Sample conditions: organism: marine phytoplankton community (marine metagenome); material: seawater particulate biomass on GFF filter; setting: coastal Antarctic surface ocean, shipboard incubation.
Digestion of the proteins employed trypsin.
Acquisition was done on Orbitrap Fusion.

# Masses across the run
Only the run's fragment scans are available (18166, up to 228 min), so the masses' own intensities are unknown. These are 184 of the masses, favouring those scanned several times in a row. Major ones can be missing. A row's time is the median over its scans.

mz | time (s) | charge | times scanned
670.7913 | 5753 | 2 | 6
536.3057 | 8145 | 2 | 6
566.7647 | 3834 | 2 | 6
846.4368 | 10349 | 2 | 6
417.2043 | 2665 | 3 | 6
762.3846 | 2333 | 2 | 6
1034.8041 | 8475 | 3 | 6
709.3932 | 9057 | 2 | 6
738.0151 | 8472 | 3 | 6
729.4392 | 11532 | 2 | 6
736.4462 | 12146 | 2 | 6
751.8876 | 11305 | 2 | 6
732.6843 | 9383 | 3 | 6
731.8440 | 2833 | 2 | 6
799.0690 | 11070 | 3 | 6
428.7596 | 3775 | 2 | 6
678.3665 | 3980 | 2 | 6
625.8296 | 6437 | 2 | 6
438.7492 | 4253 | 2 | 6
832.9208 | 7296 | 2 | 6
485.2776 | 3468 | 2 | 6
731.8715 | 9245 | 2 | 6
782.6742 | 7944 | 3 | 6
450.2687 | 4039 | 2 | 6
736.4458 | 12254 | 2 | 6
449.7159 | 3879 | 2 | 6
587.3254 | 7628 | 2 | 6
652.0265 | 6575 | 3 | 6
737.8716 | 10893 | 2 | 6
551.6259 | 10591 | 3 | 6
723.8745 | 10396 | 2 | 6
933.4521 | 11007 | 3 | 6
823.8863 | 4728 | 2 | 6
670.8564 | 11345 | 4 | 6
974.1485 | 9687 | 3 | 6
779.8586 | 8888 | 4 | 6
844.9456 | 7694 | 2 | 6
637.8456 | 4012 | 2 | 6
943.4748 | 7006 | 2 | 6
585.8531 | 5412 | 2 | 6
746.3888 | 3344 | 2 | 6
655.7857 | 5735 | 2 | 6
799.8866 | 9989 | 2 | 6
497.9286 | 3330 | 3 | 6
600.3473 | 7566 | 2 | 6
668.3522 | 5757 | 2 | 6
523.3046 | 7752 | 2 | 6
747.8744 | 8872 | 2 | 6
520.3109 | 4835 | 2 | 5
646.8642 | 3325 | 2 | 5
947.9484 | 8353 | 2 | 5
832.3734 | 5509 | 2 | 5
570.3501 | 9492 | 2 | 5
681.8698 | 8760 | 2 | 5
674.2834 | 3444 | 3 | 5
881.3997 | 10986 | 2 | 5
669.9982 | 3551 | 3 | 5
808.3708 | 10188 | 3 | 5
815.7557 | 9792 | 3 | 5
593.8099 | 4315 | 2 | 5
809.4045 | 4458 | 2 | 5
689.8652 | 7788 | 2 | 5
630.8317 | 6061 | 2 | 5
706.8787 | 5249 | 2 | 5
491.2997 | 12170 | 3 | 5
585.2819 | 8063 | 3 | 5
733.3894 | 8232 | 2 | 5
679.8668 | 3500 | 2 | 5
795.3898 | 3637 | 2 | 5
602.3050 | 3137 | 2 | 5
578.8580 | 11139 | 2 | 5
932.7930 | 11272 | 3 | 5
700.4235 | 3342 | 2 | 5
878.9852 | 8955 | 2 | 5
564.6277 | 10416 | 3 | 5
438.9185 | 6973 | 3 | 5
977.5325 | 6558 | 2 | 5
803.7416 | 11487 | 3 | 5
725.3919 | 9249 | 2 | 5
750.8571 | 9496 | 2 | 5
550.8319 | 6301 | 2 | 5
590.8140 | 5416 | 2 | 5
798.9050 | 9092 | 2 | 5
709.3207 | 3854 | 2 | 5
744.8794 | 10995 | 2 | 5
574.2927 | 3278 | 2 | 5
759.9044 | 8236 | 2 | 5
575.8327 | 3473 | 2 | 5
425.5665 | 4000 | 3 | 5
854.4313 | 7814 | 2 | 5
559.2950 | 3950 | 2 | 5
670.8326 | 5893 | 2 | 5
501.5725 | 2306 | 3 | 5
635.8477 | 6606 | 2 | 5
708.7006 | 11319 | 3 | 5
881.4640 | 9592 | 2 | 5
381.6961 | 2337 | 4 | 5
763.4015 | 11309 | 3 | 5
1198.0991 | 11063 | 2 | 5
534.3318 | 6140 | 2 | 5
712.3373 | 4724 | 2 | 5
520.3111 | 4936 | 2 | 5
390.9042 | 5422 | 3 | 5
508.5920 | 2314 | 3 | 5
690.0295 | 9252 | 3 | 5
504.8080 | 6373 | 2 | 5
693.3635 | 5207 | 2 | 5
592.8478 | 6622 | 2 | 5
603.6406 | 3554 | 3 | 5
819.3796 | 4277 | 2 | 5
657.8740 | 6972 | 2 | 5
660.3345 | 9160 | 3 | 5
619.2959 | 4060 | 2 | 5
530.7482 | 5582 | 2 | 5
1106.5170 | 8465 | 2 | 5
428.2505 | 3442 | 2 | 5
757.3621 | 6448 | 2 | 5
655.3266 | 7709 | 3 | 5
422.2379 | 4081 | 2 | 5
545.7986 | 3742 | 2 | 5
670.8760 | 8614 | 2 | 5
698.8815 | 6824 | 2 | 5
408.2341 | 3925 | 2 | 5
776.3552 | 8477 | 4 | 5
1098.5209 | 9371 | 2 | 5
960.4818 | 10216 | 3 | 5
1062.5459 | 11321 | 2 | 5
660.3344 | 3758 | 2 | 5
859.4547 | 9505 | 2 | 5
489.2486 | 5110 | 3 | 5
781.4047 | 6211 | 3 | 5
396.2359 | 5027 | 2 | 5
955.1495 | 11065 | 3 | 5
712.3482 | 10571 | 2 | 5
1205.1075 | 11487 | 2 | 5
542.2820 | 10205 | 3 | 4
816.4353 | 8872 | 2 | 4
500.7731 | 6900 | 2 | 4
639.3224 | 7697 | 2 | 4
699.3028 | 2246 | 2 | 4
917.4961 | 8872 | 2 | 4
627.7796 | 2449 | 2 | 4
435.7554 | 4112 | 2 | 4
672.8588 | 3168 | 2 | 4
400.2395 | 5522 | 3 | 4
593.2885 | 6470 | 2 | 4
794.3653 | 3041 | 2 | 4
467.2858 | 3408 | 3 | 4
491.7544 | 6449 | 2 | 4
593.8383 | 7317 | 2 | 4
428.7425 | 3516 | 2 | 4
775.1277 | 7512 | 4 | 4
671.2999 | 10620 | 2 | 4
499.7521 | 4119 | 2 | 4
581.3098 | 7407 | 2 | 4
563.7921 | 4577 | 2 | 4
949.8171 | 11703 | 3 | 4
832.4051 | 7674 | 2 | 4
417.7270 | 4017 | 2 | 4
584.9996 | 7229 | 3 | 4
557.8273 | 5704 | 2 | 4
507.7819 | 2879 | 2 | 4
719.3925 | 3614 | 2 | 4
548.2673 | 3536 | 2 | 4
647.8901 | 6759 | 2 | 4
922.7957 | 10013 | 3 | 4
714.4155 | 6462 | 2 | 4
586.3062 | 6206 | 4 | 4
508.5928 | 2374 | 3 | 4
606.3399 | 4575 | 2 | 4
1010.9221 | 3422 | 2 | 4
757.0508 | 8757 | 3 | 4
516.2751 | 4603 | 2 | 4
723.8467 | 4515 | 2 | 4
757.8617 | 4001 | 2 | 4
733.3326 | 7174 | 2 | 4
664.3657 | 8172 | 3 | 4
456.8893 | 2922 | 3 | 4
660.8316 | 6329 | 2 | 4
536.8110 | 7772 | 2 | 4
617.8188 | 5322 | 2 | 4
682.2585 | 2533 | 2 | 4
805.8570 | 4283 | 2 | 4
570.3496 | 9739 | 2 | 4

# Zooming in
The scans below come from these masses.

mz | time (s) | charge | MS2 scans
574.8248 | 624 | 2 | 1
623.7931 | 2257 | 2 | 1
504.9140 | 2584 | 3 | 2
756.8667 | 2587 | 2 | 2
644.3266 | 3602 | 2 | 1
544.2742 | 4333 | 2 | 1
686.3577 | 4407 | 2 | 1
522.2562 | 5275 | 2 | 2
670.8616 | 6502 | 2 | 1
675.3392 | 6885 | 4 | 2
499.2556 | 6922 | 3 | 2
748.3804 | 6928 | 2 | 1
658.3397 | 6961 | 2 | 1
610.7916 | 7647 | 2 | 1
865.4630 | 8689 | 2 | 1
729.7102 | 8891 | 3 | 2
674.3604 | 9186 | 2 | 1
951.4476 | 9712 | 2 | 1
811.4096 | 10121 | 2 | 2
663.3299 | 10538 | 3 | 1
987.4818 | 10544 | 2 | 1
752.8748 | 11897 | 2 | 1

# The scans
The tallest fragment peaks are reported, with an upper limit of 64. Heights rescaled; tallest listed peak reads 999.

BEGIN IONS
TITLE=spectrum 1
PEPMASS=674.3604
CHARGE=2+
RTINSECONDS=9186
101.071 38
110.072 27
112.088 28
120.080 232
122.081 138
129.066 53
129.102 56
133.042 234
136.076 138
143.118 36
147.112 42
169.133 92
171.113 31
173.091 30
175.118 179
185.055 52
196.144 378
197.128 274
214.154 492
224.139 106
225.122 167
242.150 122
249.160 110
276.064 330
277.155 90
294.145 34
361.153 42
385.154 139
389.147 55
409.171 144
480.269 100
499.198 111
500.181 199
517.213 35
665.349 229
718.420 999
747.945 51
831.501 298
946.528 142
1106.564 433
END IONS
Candidates:
1) QIC[Carbamidomethyl]DIPSFLVR, probability 0.99
Assignments: 718.420 -> y6, 214.154 -> a2, 1106.564 -> y9, 276.064 -> int(C[Carbamidomethyl]D), 831.501 -> y7, 133.042 -> imm(C(cam)), 120.080 -> imm(F), 665.349 -> prec-H2O++, 500.181 -> b4-NH3, 175.118 -> y1, 225.122 -> b2-NH3, 946.528 -> y8, 385.154 -> b3-NH3, 242.150 -> b2, 499.198 -> b4-H2O, 224.139 -> b2-H2O, 389.147 -> int(IC[Carbamidomethyl]D), 101.071 -> a1, 517.213 -> b4, 112.088 -> imm(R-NH3)

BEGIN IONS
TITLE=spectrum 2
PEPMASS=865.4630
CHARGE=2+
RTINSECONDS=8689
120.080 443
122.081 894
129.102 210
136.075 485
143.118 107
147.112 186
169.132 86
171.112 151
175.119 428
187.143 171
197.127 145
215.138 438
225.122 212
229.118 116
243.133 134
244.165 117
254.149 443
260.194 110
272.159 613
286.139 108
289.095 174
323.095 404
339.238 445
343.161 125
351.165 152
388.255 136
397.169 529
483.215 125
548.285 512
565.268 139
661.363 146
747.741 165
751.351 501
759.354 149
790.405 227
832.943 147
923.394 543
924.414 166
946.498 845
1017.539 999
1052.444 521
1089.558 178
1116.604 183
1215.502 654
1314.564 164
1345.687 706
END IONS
Candidates:
1) IGTINDVAGVELC[Carbamidomethyl]GALK, probability 0.99
Assignments: 1017.539 -> y10, 946.498 -> y9, 1345.687 -> y13, 272.159 -> b3, 548.285 -> y5, 254.149 -> b3-H2O, 790.405 -> y7, 129.102 -> y1-H2O, 147.112 -> y1, 1116.604 -> y11, 289.095 -> int(C[Carbamidomethyl]GA), 171.112 -> b2, 661.363 -> y6, 388.255 -> y4, 343.161 -> int(IND), 244.165 -> a3, 260.194 -> y2, 286.139 -> int(DVA), 143.118 -> a2

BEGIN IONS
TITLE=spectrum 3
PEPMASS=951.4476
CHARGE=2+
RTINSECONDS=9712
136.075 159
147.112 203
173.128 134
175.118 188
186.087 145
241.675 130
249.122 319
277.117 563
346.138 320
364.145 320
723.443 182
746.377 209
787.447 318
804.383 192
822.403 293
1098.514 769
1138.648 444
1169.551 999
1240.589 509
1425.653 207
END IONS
Candidates:
1) FESLNAAAFESC[Carbamidomethyl]LDTVK, probability 0.99
Assignments: 1169.551 -> y10, 1098.514 -> y9, 277.117 -> b2, 1240.589 -> y11, 346.138 -> b3-H2O, 364.145 -> b3, 249.122 -> a2, 822.403 -> y7, 1425.653 -> y13, 147.112 -> y1, 804.383 -> b8, 186.087 -> int(NA)

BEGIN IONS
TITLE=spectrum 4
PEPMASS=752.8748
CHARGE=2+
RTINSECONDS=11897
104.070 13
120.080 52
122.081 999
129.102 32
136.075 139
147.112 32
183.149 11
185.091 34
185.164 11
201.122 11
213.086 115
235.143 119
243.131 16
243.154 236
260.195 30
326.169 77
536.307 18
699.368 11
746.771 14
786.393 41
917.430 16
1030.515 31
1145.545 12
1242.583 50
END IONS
Candidates:
1) YVPDLMSYFELK, probability 0.99
Assignments: 136.075 -> imm(Y), 235.143 -> a2, 326.169 -> int(PDL), 120.080 -> imm(F), 1242.583 -> y10, 786.393 -> y6, 129.102 -> y1-H2O, 147.112 -> y1, 1030.515 -> y8, 260.195 -> y2, 536.307 -> y4, 917.430 -> y7, 1145.545 -> y9, 699.368 -> y5

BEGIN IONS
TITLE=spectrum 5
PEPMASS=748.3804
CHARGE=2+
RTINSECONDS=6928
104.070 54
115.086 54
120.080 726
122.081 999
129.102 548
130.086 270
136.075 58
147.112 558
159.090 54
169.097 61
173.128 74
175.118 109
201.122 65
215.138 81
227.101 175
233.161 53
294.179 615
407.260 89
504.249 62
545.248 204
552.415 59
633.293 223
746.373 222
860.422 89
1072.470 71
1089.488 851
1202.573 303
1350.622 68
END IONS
Candidates:
1) ARFEELNNDLFK, probability 0.99
Assignments: 1089.488 -> b9, 120.080 -> imm(F), 294.179 -> y2, 147.112 -> y1, 129.102 -> y1-H2O, 1202.573 -> b10, 130.086 -> y1-NH3, 633.293 -> b5, 746.373 -> b6, 545.248 -> b9++, 407.260 -> y3, 860.422 -> b7, 1072.470 -> b9-NH3, 504.249 -> b4

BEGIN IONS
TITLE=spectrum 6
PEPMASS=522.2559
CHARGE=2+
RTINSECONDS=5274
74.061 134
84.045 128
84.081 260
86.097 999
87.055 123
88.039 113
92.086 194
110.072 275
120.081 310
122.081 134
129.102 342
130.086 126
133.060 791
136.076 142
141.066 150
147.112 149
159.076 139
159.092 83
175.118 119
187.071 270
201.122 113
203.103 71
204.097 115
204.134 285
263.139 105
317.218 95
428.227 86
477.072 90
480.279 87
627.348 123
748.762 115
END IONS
Candidates:
1) DATEFYLGK, probability 0.99
Assignments: 86.097 -> imm(L/I), 129.102 -> y1-H2O, 120.081 -> imm(F), 204.134 -> y2, 187.071 -> b2, 84.081 -> imm(K-NH3), 147.112 -> y1, 136.076 -> imm(Y), 159.076 -> a2, 74.061 -> imm(T), 84.045 -> imm(E-H2O), 130.086 -> y1-NH3, 627.348 -> y5, 88.039 -> a1, 317.218 -> y3, 480.279 -> y4

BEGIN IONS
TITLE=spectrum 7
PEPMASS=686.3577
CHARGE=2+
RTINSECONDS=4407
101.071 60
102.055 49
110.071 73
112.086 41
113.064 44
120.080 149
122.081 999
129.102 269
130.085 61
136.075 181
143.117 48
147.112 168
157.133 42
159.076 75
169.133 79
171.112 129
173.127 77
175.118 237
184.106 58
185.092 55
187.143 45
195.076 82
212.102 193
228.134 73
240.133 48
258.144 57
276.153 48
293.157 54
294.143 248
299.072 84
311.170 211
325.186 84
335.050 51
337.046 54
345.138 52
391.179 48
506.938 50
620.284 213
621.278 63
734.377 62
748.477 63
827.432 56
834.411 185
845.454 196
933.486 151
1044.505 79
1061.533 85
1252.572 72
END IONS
Candidates:
1) NPVQVTIGTADEK, probability 0.99
Assignments: 129.102 -> y1-H2O, 294.143 -> b3-NH3, 620.284 -> y6, 311.170 -> b3, 212.102 -> b2, 834.411 -> y8, 147.112 -> y1, 933.486 -> y9, 1061.533 -> y10, 325.186 -> int(PVQ), 195.076 -> b2-NH3, 1044.505 -> y10-NH3, 130.085 -> y1-NH3, 101.071 -> imm(Q), 184.106 -> a2, 258.144 -> y2-H2O, 293.157 -> b3-H2O, 345.138 -> int(GTAD), 102.055 -> imm(E), 276.153 -> y2, 391.179 -> y3

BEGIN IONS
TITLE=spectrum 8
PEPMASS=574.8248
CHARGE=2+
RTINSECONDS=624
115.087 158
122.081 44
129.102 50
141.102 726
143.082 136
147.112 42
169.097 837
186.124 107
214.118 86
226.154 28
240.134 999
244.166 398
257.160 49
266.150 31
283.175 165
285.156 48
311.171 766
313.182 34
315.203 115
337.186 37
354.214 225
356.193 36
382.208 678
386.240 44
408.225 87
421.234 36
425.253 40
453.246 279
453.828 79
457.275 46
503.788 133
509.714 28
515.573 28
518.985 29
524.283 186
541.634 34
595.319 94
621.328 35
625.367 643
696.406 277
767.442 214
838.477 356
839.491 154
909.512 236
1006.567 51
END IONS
Candidates:
1) AAPAAAAPAPAAAK, probability 0.99
Assignments: 240.134 -> b3, 169.097 -> int(AP), 311.171 -> b4, 141.102 -> int(AP-CO), 382.208 -> b5, 625.367 -> y7, 838.477 -> y10, 453.246 -> b6, 696.406 -> y8, 909.512 -> y11, 354.214 -> a5, 767.442 -> y9, 524.283 -> b7, 283.175 -> a4, 115.087 -> a2, 143.082 -> b2, 503.788 -> y12++, 408.225 -> int(PAPAA), 214.118 -> int(AAA), 1006.567 -> y12, 129.102 -> y1-H2O, 285.156 -> int(AAAA), 457.275 -> y5, 147.112 -> y1, 425.253 -> a6, 337.186 -> int(APAP), 621.328 -> b8, 266.150 -> int(PAP)

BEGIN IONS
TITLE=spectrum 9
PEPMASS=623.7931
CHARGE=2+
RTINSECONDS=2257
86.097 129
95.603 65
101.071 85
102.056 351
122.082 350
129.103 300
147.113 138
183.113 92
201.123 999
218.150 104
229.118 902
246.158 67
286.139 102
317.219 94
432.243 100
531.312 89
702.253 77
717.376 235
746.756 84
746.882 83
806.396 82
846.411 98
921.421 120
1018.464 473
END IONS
Candidates:
1) VEGDEGEVDVAK, probability 0.99
Assignments: 201.123 -> a2, 229.118 -> b2, 1018.464 -> y10, 102.056 -> imm(E), 129.103 -> y1-H2O, 717.376 -> y7, 147.113 -> y1, 218.150 -> y2, 286.139 -> b3, 432.243 -> y4, 846.411 -> y8, 317.219 -> y3, 531.312 -> y5

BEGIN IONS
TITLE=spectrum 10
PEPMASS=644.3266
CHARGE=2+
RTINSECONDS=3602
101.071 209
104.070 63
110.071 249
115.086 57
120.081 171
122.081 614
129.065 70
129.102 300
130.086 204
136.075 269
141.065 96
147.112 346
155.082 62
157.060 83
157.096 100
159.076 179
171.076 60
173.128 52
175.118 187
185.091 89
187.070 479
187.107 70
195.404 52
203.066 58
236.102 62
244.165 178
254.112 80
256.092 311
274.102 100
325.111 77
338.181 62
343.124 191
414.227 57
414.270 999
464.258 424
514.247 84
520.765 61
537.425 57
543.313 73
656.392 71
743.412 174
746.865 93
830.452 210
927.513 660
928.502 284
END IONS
Candidates:
1) ADSSPSSIEPGLK, probability 0.99
Assignments: 414.270 -> y4, 927.513 -> y9, 187.070 -> b2, 464.258 -> y9++, 147.112 -> y1, 256.092 -> b3-H2O, 129.102 -> y1-H2O, 830.452 -> y8, 130.086 -> y1-NH3, 343.124 -> b4-H2O, 159.076 -> a2, 157.096 -> int(SP-CO), 274.102 -> b3, 185.091 -> int(SP), 514.247 -> int(PSSIE), 543.313 -> y5, 656.392 -> y6, 155.082 -> int(PG), 203.066 -> int(DS)

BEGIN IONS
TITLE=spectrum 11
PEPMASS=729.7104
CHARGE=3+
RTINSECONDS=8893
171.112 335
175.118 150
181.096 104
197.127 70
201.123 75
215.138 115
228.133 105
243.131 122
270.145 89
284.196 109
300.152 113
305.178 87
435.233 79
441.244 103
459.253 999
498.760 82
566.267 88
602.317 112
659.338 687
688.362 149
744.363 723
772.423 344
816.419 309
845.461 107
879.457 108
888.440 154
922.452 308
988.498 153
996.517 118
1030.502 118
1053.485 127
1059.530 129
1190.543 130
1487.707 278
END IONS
Candidates:
1) LGLETSVPSLHMSFTGAPGTGK, probability 0.90
Assignments: 459.253 -> y5, 744.363 -> y15++, 171.112 -> b2, 922.452 -> y10, 1487.707 -> y15, 688.362 -> y8, 1190.543 -> y12, 1053.485 -> y11, 243.131 -> int(LE), 215.138 -> int(LE-CO), 300.152 -> int(GLE), 284.196 -> b3, 441.244 -> y5-H2O, 566.267 -> int(PSLHM), 305.178 -> y3, 435.233 -> int(PSLH), 201.123 -> int(SL), 197.127 -> int(VP)

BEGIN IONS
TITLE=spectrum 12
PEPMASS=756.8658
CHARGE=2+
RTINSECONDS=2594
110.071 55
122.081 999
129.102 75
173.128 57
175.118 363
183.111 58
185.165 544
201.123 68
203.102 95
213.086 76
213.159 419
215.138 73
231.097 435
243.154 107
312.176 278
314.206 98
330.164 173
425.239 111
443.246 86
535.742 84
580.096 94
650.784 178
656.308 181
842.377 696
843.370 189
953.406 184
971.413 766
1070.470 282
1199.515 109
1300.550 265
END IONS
Candidates:
1) VLTEVEGETNEHR, probability 0.99
Assignments: 971.413 -> y8, 842.377 -> y7, 185.165 -> a2, 231.097 -> int(TE), 213.159 -> b2, 175.118 -> y1, 1070.470 -> y9, 312.176 -> y2, 953.406 -> y8-H2O, 656.308 -> y5, 650.784 -> y11++, 330.164 -> int(TEV), 425.239 -> b4-H2O, 1199.515 -> y10, 314.206 -> b3, 203.102 -> int(TE-CO), 443.246 -> b4, 535.742 -> y9++, 213.086 -> int(TE-H2O), 215.138 -> int(LT), 110.071 -> imm(H)

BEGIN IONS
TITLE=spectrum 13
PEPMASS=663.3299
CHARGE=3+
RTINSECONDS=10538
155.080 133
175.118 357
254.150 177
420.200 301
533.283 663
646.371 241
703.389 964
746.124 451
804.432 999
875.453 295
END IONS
Candidates:
1) VGLTNYAAC[Carbamidomethyl]YATGLLC[Propionamide]AR, probability 0.40
Assignments: 804.432 -> y7, 703.389 -> y6, 533.283 -> y4, 175.118 -> y1, 420.200 -> y3, 646.371 -> y5

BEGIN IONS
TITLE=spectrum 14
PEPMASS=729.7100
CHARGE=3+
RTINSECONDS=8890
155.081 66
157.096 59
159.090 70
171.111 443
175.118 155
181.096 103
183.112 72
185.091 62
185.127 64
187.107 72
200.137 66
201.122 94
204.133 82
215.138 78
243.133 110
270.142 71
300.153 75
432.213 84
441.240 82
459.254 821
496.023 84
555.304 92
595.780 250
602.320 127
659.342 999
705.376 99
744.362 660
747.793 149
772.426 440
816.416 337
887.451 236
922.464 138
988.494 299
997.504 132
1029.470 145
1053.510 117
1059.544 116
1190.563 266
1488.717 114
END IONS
Same precursor as scan 11 and at about the same time. The peaks in common include scan 11's b2, y5, y10, y12 and y15++.
Candidates:
1) LGLETSVPSLHMSFTGAPGTGK, probability 0.90
Assignments: 459.254 -> y5, 744.362 -> y15++, 171.111 -> b2, 1190.563 -> y12, 595.780 -> y12++, 922.464 -> y10, 1053.510 -> y11, 441.240 -> y5-H2O, 204.133 -> y2, 300.153 -> int(GLE), 187.107 -> y2-NH3

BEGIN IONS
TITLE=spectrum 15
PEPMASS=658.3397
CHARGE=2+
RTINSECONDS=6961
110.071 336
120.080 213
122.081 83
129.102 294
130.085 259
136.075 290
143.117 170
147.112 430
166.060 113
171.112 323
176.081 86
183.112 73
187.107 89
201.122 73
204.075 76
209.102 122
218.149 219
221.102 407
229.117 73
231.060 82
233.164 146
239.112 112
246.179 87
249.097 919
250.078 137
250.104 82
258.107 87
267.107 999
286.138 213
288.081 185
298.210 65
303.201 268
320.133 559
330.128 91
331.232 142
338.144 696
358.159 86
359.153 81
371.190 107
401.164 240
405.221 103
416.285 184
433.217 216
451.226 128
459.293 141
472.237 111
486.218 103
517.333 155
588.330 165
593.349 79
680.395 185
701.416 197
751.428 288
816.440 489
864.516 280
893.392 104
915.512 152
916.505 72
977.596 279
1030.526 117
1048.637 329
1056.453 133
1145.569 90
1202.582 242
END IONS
Candidates:
1) LGDDVDLEQLAK, probability 0.99
Assignments: 816.440 -> y7, 147.112 -> y1, 171.112 -> b2, 129.102 -> y1-H2O, 130.085 -> y1-NH3, 1202.582 -> y11, 401.164 -> b4, 218.149 -> y2, 286.138 -> b3, 701.416 -> y6, 288.081 -> int(GDD), 143.117 -> a2, 588.330 -> y5, 915.512 -> y8, 331.232 -> y3, 459.293 -> y4, 1030.526 -> y9, 371.190 -> int(LEQ), 486.218 -> int(DLEQ), 330.128 -> int(DDV), 1145.569 -> y10, 358.159 -> int(DLE), 201.122 -> y2-NH3
Further peaks fit a co-eluting peptide: EHALLAYTLGVK/2 at m/z 657.87, with 246.179 -> y2, 267.107 -> b2, 303.201 -> y3, 338.144 -> b3, 416.285 -> y4, 451.226 -> b4, 517.333 -> y5, 680.395 -> y6, 751.428 -> y7, 864.516 -> y8, 977.596 -> y9, 1048.637 -> y10

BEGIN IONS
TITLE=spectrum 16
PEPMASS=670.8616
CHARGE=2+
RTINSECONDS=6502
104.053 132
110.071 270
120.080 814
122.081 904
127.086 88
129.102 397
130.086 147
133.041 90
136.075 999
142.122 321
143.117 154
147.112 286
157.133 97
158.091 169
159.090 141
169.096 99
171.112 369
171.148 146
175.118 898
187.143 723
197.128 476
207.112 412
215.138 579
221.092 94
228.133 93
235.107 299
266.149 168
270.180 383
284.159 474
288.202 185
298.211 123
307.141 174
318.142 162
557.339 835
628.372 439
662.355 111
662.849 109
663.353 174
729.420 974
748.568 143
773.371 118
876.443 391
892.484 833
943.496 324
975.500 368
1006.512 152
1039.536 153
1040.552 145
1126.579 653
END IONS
Candidates:
1) ITSFYTAPTAIR, probability 0.99
Assignments: 136.075 -> imm(Y), 729.420 -> y7, 175.118 -> y1, 557.339 -> y5, 892.484 -> y8, 120.080 -> imm(F), 187.143 -> a2, 1126.579 -> y10, 215.138 -> b2, 197.128 -> b2-H2O, 284.159 -> b3-H2O, 628.372 -> y6, 207.112 -> int(SF-CO), 235.107 -> int(SF), 288.202 -> y2, 158.091 -> y1-NH3, 662.355 -> prec-NH3++, 169.096 -> int(AP)

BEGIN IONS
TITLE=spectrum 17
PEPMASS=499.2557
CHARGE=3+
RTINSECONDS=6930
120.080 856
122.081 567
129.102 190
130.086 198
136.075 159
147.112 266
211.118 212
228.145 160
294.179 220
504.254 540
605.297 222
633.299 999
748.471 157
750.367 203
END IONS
The same neutral mass as scan 5, in a different charge state and at about the same time. Shared peaks include scan 5's b4, b5, y1 and y2.
Candidates:
1) ARFEELNNDLFK, probability 0.99
Assignments: 633.299 -> b5, 120.080 -> imm(F), 504.254 -> b4, 147.112 -> y1, 605.297 -> a5, 294.179 -> y2, 211.118 -> b2-NH3, 750.367 -> y6, 130.086 -> y1-NH3, 129.102 -> y1-H2O, 228.145 -> b2

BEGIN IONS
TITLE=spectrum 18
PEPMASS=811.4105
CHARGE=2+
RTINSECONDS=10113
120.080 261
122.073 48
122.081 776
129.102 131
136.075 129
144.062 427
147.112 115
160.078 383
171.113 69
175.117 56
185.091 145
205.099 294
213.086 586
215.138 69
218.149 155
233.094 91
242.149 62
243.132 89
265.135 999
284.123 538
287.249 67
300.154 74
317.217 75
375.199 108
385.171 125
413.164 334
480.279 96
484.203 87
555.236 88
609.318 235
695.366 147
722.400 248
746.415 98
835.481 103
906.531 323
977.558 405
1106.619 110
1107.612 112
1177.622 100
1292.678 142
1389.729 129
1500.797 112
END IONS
Candidates:
1) MTPDAEAALLEYVAK, probability 0.99
Assignments: 284.123 -> int(PDA), 977.558 -> y9, 413.164 -> int(PDAE), 906.531 -> y8, 205.099 -> a2, 722.400 -> y6, 609.318 -> y5, 218.149 -> y2, 695.366 -> y13++, 1292.678 -> y12, 129.102 -> y1-H2O, 1389.729 -> y13, 136.075 -> imm(Y), 385.171 -> int(TPDA), 147.112 -> y1, 1106.619 -> y10, 835.481 -> y7, 480.279 -> y4, 233.094 -> b2, 555.236 -> int(PDAEAA), 484.203 -> int(PDAEA), 317.217 -> y3

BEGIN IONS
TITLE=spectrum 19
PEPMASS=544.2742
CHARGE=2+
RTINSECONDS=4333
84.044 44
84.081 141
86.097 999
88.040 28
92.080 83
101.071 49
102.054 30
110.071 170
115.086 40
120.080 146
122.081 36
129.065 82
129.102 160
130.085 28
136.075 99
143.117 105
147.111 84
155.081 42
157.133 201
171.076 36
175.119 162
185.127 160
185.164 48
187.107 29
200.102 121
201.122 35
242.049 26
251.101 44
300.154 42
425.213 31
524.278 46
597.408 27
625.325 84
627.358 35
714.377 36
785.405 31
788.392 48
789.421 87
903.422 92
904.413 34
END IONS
Candidates:
1) LADYTVSYR, probability 0.99
Assignments: 86.097 -> imm(L/I), 157.133 -> a2, 175.119 -> y1, 185.127 -> b2, 136.075 -> imm(Y), 903.422 -> y7, 625.325 -> y5, 788.392 -> y6, 524.278 -> y4, 251.101 -> int(SY), 300.154 -> b3, 201.122 -> int(TV), 425.213 -> y3, 187.107 -> int(VS), 88.040 -> imm(D)

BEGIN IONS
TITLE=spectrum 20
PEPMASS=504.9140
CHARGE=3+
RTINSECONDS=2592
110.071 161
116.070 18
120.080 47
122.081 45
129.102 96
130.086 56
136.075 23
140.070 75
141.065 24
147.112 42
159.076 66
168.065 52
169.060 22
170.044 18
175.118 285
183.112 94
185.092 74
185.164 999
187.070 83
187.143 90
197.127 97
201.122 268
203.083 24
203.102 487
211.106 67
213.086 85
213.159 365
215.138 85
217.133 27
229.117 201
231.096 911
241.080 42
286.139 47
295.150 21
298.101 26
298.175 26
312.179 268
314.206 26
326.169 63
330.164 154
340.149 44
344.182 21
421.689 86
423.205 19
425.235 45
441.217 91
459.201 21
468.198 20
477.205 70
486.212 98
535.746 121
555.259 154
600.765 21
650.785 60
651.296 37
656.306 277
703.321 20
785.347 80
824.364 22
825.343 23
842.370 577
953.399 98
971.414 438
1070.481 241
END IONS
The same neutral mass as scan 12, in a different charge state and at about the same time. The peaks in common include that scan's y1, y2, y5, y7, y8, y9, y9++ and y11++.
Candidates:
1) VLTEVEGETNEHR, probability 0.99
Assignments: 185.164 -> a2, 231.096 -> int(TE), 842.370 -> y7, 203.102 -> int(TE-CO), 971.414 -> y8, 213.159 -> b2, 175.118 -> y1, 656.306 -> y5, 312.179 -> y2, 201.122 -> int(EV-CO), 1070.481 -> y9, 229.117 -> int(EV), 110.071 -> imm(H), 555.259 -> y4, 330.164 -> int(TEV), 535.746 -> y9++, 486.212 -> y8++, 953.399 -> y8-H2O, 197.127 -> int(LT-H2O), 441.217 -> y3, 187.143 -> int(LT-CO), 421.689 -> y7++, 215.138 -> int(LT), 213.086 -> int(TE-H2O), 187.070 -> int(EG), 785.347 -> y6, 477.205 -> y8-H2O++, 211.106 -> int(EV-H2O), 159.076 -> int(EG-CO), 326.169 -> int(LTE-H2O), 650.785 -> y11++, 286.139 -> int(VEG), 425.235 -> b4-H2O, 314.206 -> b3, 825.343 -> y7-NH3, 824.364 -> y7-H2O, 169.060 -> int(EG-H2O), 295.150 -> y2-NH3, 344.182 -> int(LTE), 423.205 -> y3-H2O

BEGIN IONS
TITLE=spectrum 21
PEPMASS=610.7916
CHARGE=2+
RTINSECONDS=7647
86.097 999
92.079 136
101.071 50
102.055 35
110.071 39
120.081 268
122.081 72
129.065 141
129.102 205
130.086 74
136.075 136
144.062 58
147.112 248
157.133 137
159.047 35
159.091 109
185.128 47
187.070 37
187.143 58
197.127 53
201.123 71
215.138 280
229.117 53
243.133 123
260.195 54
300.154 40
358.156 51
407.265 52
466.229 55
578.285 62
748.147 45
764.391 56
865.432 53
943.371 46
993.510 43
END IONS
Candidates: no reliable match

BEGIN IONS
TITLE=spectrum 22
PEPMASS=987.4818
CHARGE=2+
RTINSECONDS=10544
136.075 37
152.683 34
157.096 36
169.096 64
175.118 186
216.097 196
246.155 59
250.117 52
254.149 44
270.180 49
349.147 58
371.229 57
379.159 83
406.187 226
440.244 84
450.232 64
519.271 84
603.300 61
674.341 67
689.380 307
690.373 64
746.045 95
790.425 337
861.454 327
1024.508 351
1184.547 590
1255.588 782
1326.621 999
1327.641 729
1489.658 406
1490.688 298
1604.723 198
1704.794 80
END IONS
Candidates:
1) VGLTNYAAC[Carbamidomethyl]YATGLLC[Carbamidomethyl]AR, probability 0.99
Assignments: 1326.621 -> y12, 1255.588 -> y11, 1184.547 -> b11, 1024.508 -> y9, 861.454 -> y8, 689.380 -> y6, 406.187 -> y3, 216.097 -> int(TN), 175.118 -> y1, 519.271 -> y4, 379.159 -> int(TNY), 1704.794 -> y15, 246.155 -> y2, 349.147 -> int(NYA), 371.229 -> b4, 270.180 -> b3, 136.075 -> imm(Y), 157.096 -> b2

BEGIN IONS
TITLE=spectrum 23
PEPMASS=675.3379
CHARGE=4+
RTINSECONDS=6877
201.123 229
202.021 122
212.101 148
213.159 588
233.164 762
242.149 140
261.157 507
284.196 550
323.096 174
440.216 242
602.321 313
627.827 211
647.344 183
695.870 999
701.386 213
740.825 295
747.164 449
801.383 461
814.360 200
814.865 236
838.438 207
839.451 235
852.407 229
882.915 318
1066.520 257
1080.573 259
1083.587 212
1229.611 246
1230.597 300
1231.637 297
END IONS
Candidates:
1) KSETFSTAVDNQPNVEIHVLQGER, probability 0.90
Assignments: 695.870 -> y12++, 602.321 -> y5, 1080.573 -> y9, 852.407 -> b8, 701.386 -> y6, 838.438 -> y7, 647.344 -> y11++

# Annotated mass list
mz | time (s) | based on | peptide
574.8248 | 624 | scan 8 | AAPAAAAPAPAAAK
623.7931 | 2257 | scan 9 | VEGDEGEVDVAK
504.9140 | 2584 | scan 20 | VLTEVEGETNEHR
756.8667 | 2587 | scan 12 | VLTEVEGETNEHR
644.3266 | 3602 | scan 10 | ADSSPSSIEPGLK
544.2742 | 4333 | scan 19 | LADYTVSYR
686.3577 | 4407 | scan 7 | NPVQVTIGTADEK
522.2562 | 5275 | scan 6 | DATEFYLGK
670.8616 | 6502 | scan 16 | ITSFYTAPTAIR
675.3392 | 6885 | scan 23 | KSETFSTAVDNQPNVEIHVLQGER
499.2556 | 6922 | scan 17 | ARFEELNNDLFK
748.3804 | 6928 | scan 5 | ARFEELNNDLFK
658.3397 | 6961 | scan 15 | LGDDVDLEQLAK
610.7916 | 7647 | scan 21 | unknown
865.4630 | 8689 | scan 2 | IGTINDVAGVELC[Carbamidomethyl]GALK
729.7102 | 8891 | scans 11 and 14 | LGLETSVPSLHMSFTGAPGTGK
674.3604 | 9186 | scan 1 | QIC[Carbamidomethyl]DIPSFLVR
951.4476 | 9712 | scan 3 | FESLNAAAFESC[Carbamidomethyl]LDTVK
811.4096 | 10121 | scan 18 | MTPDAEAALLEYVAK
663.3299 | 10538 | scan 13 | VGLTNYAAC[Carbamidomethyl]YATGLLC[Propionamide]AR (only a guess)
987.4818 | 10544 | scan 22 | VGLTNYAAC[Carbamidomethyl]YATGLLC[Carbamidomethyl]AR
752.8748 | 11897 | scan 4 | YVPDLMSYFELK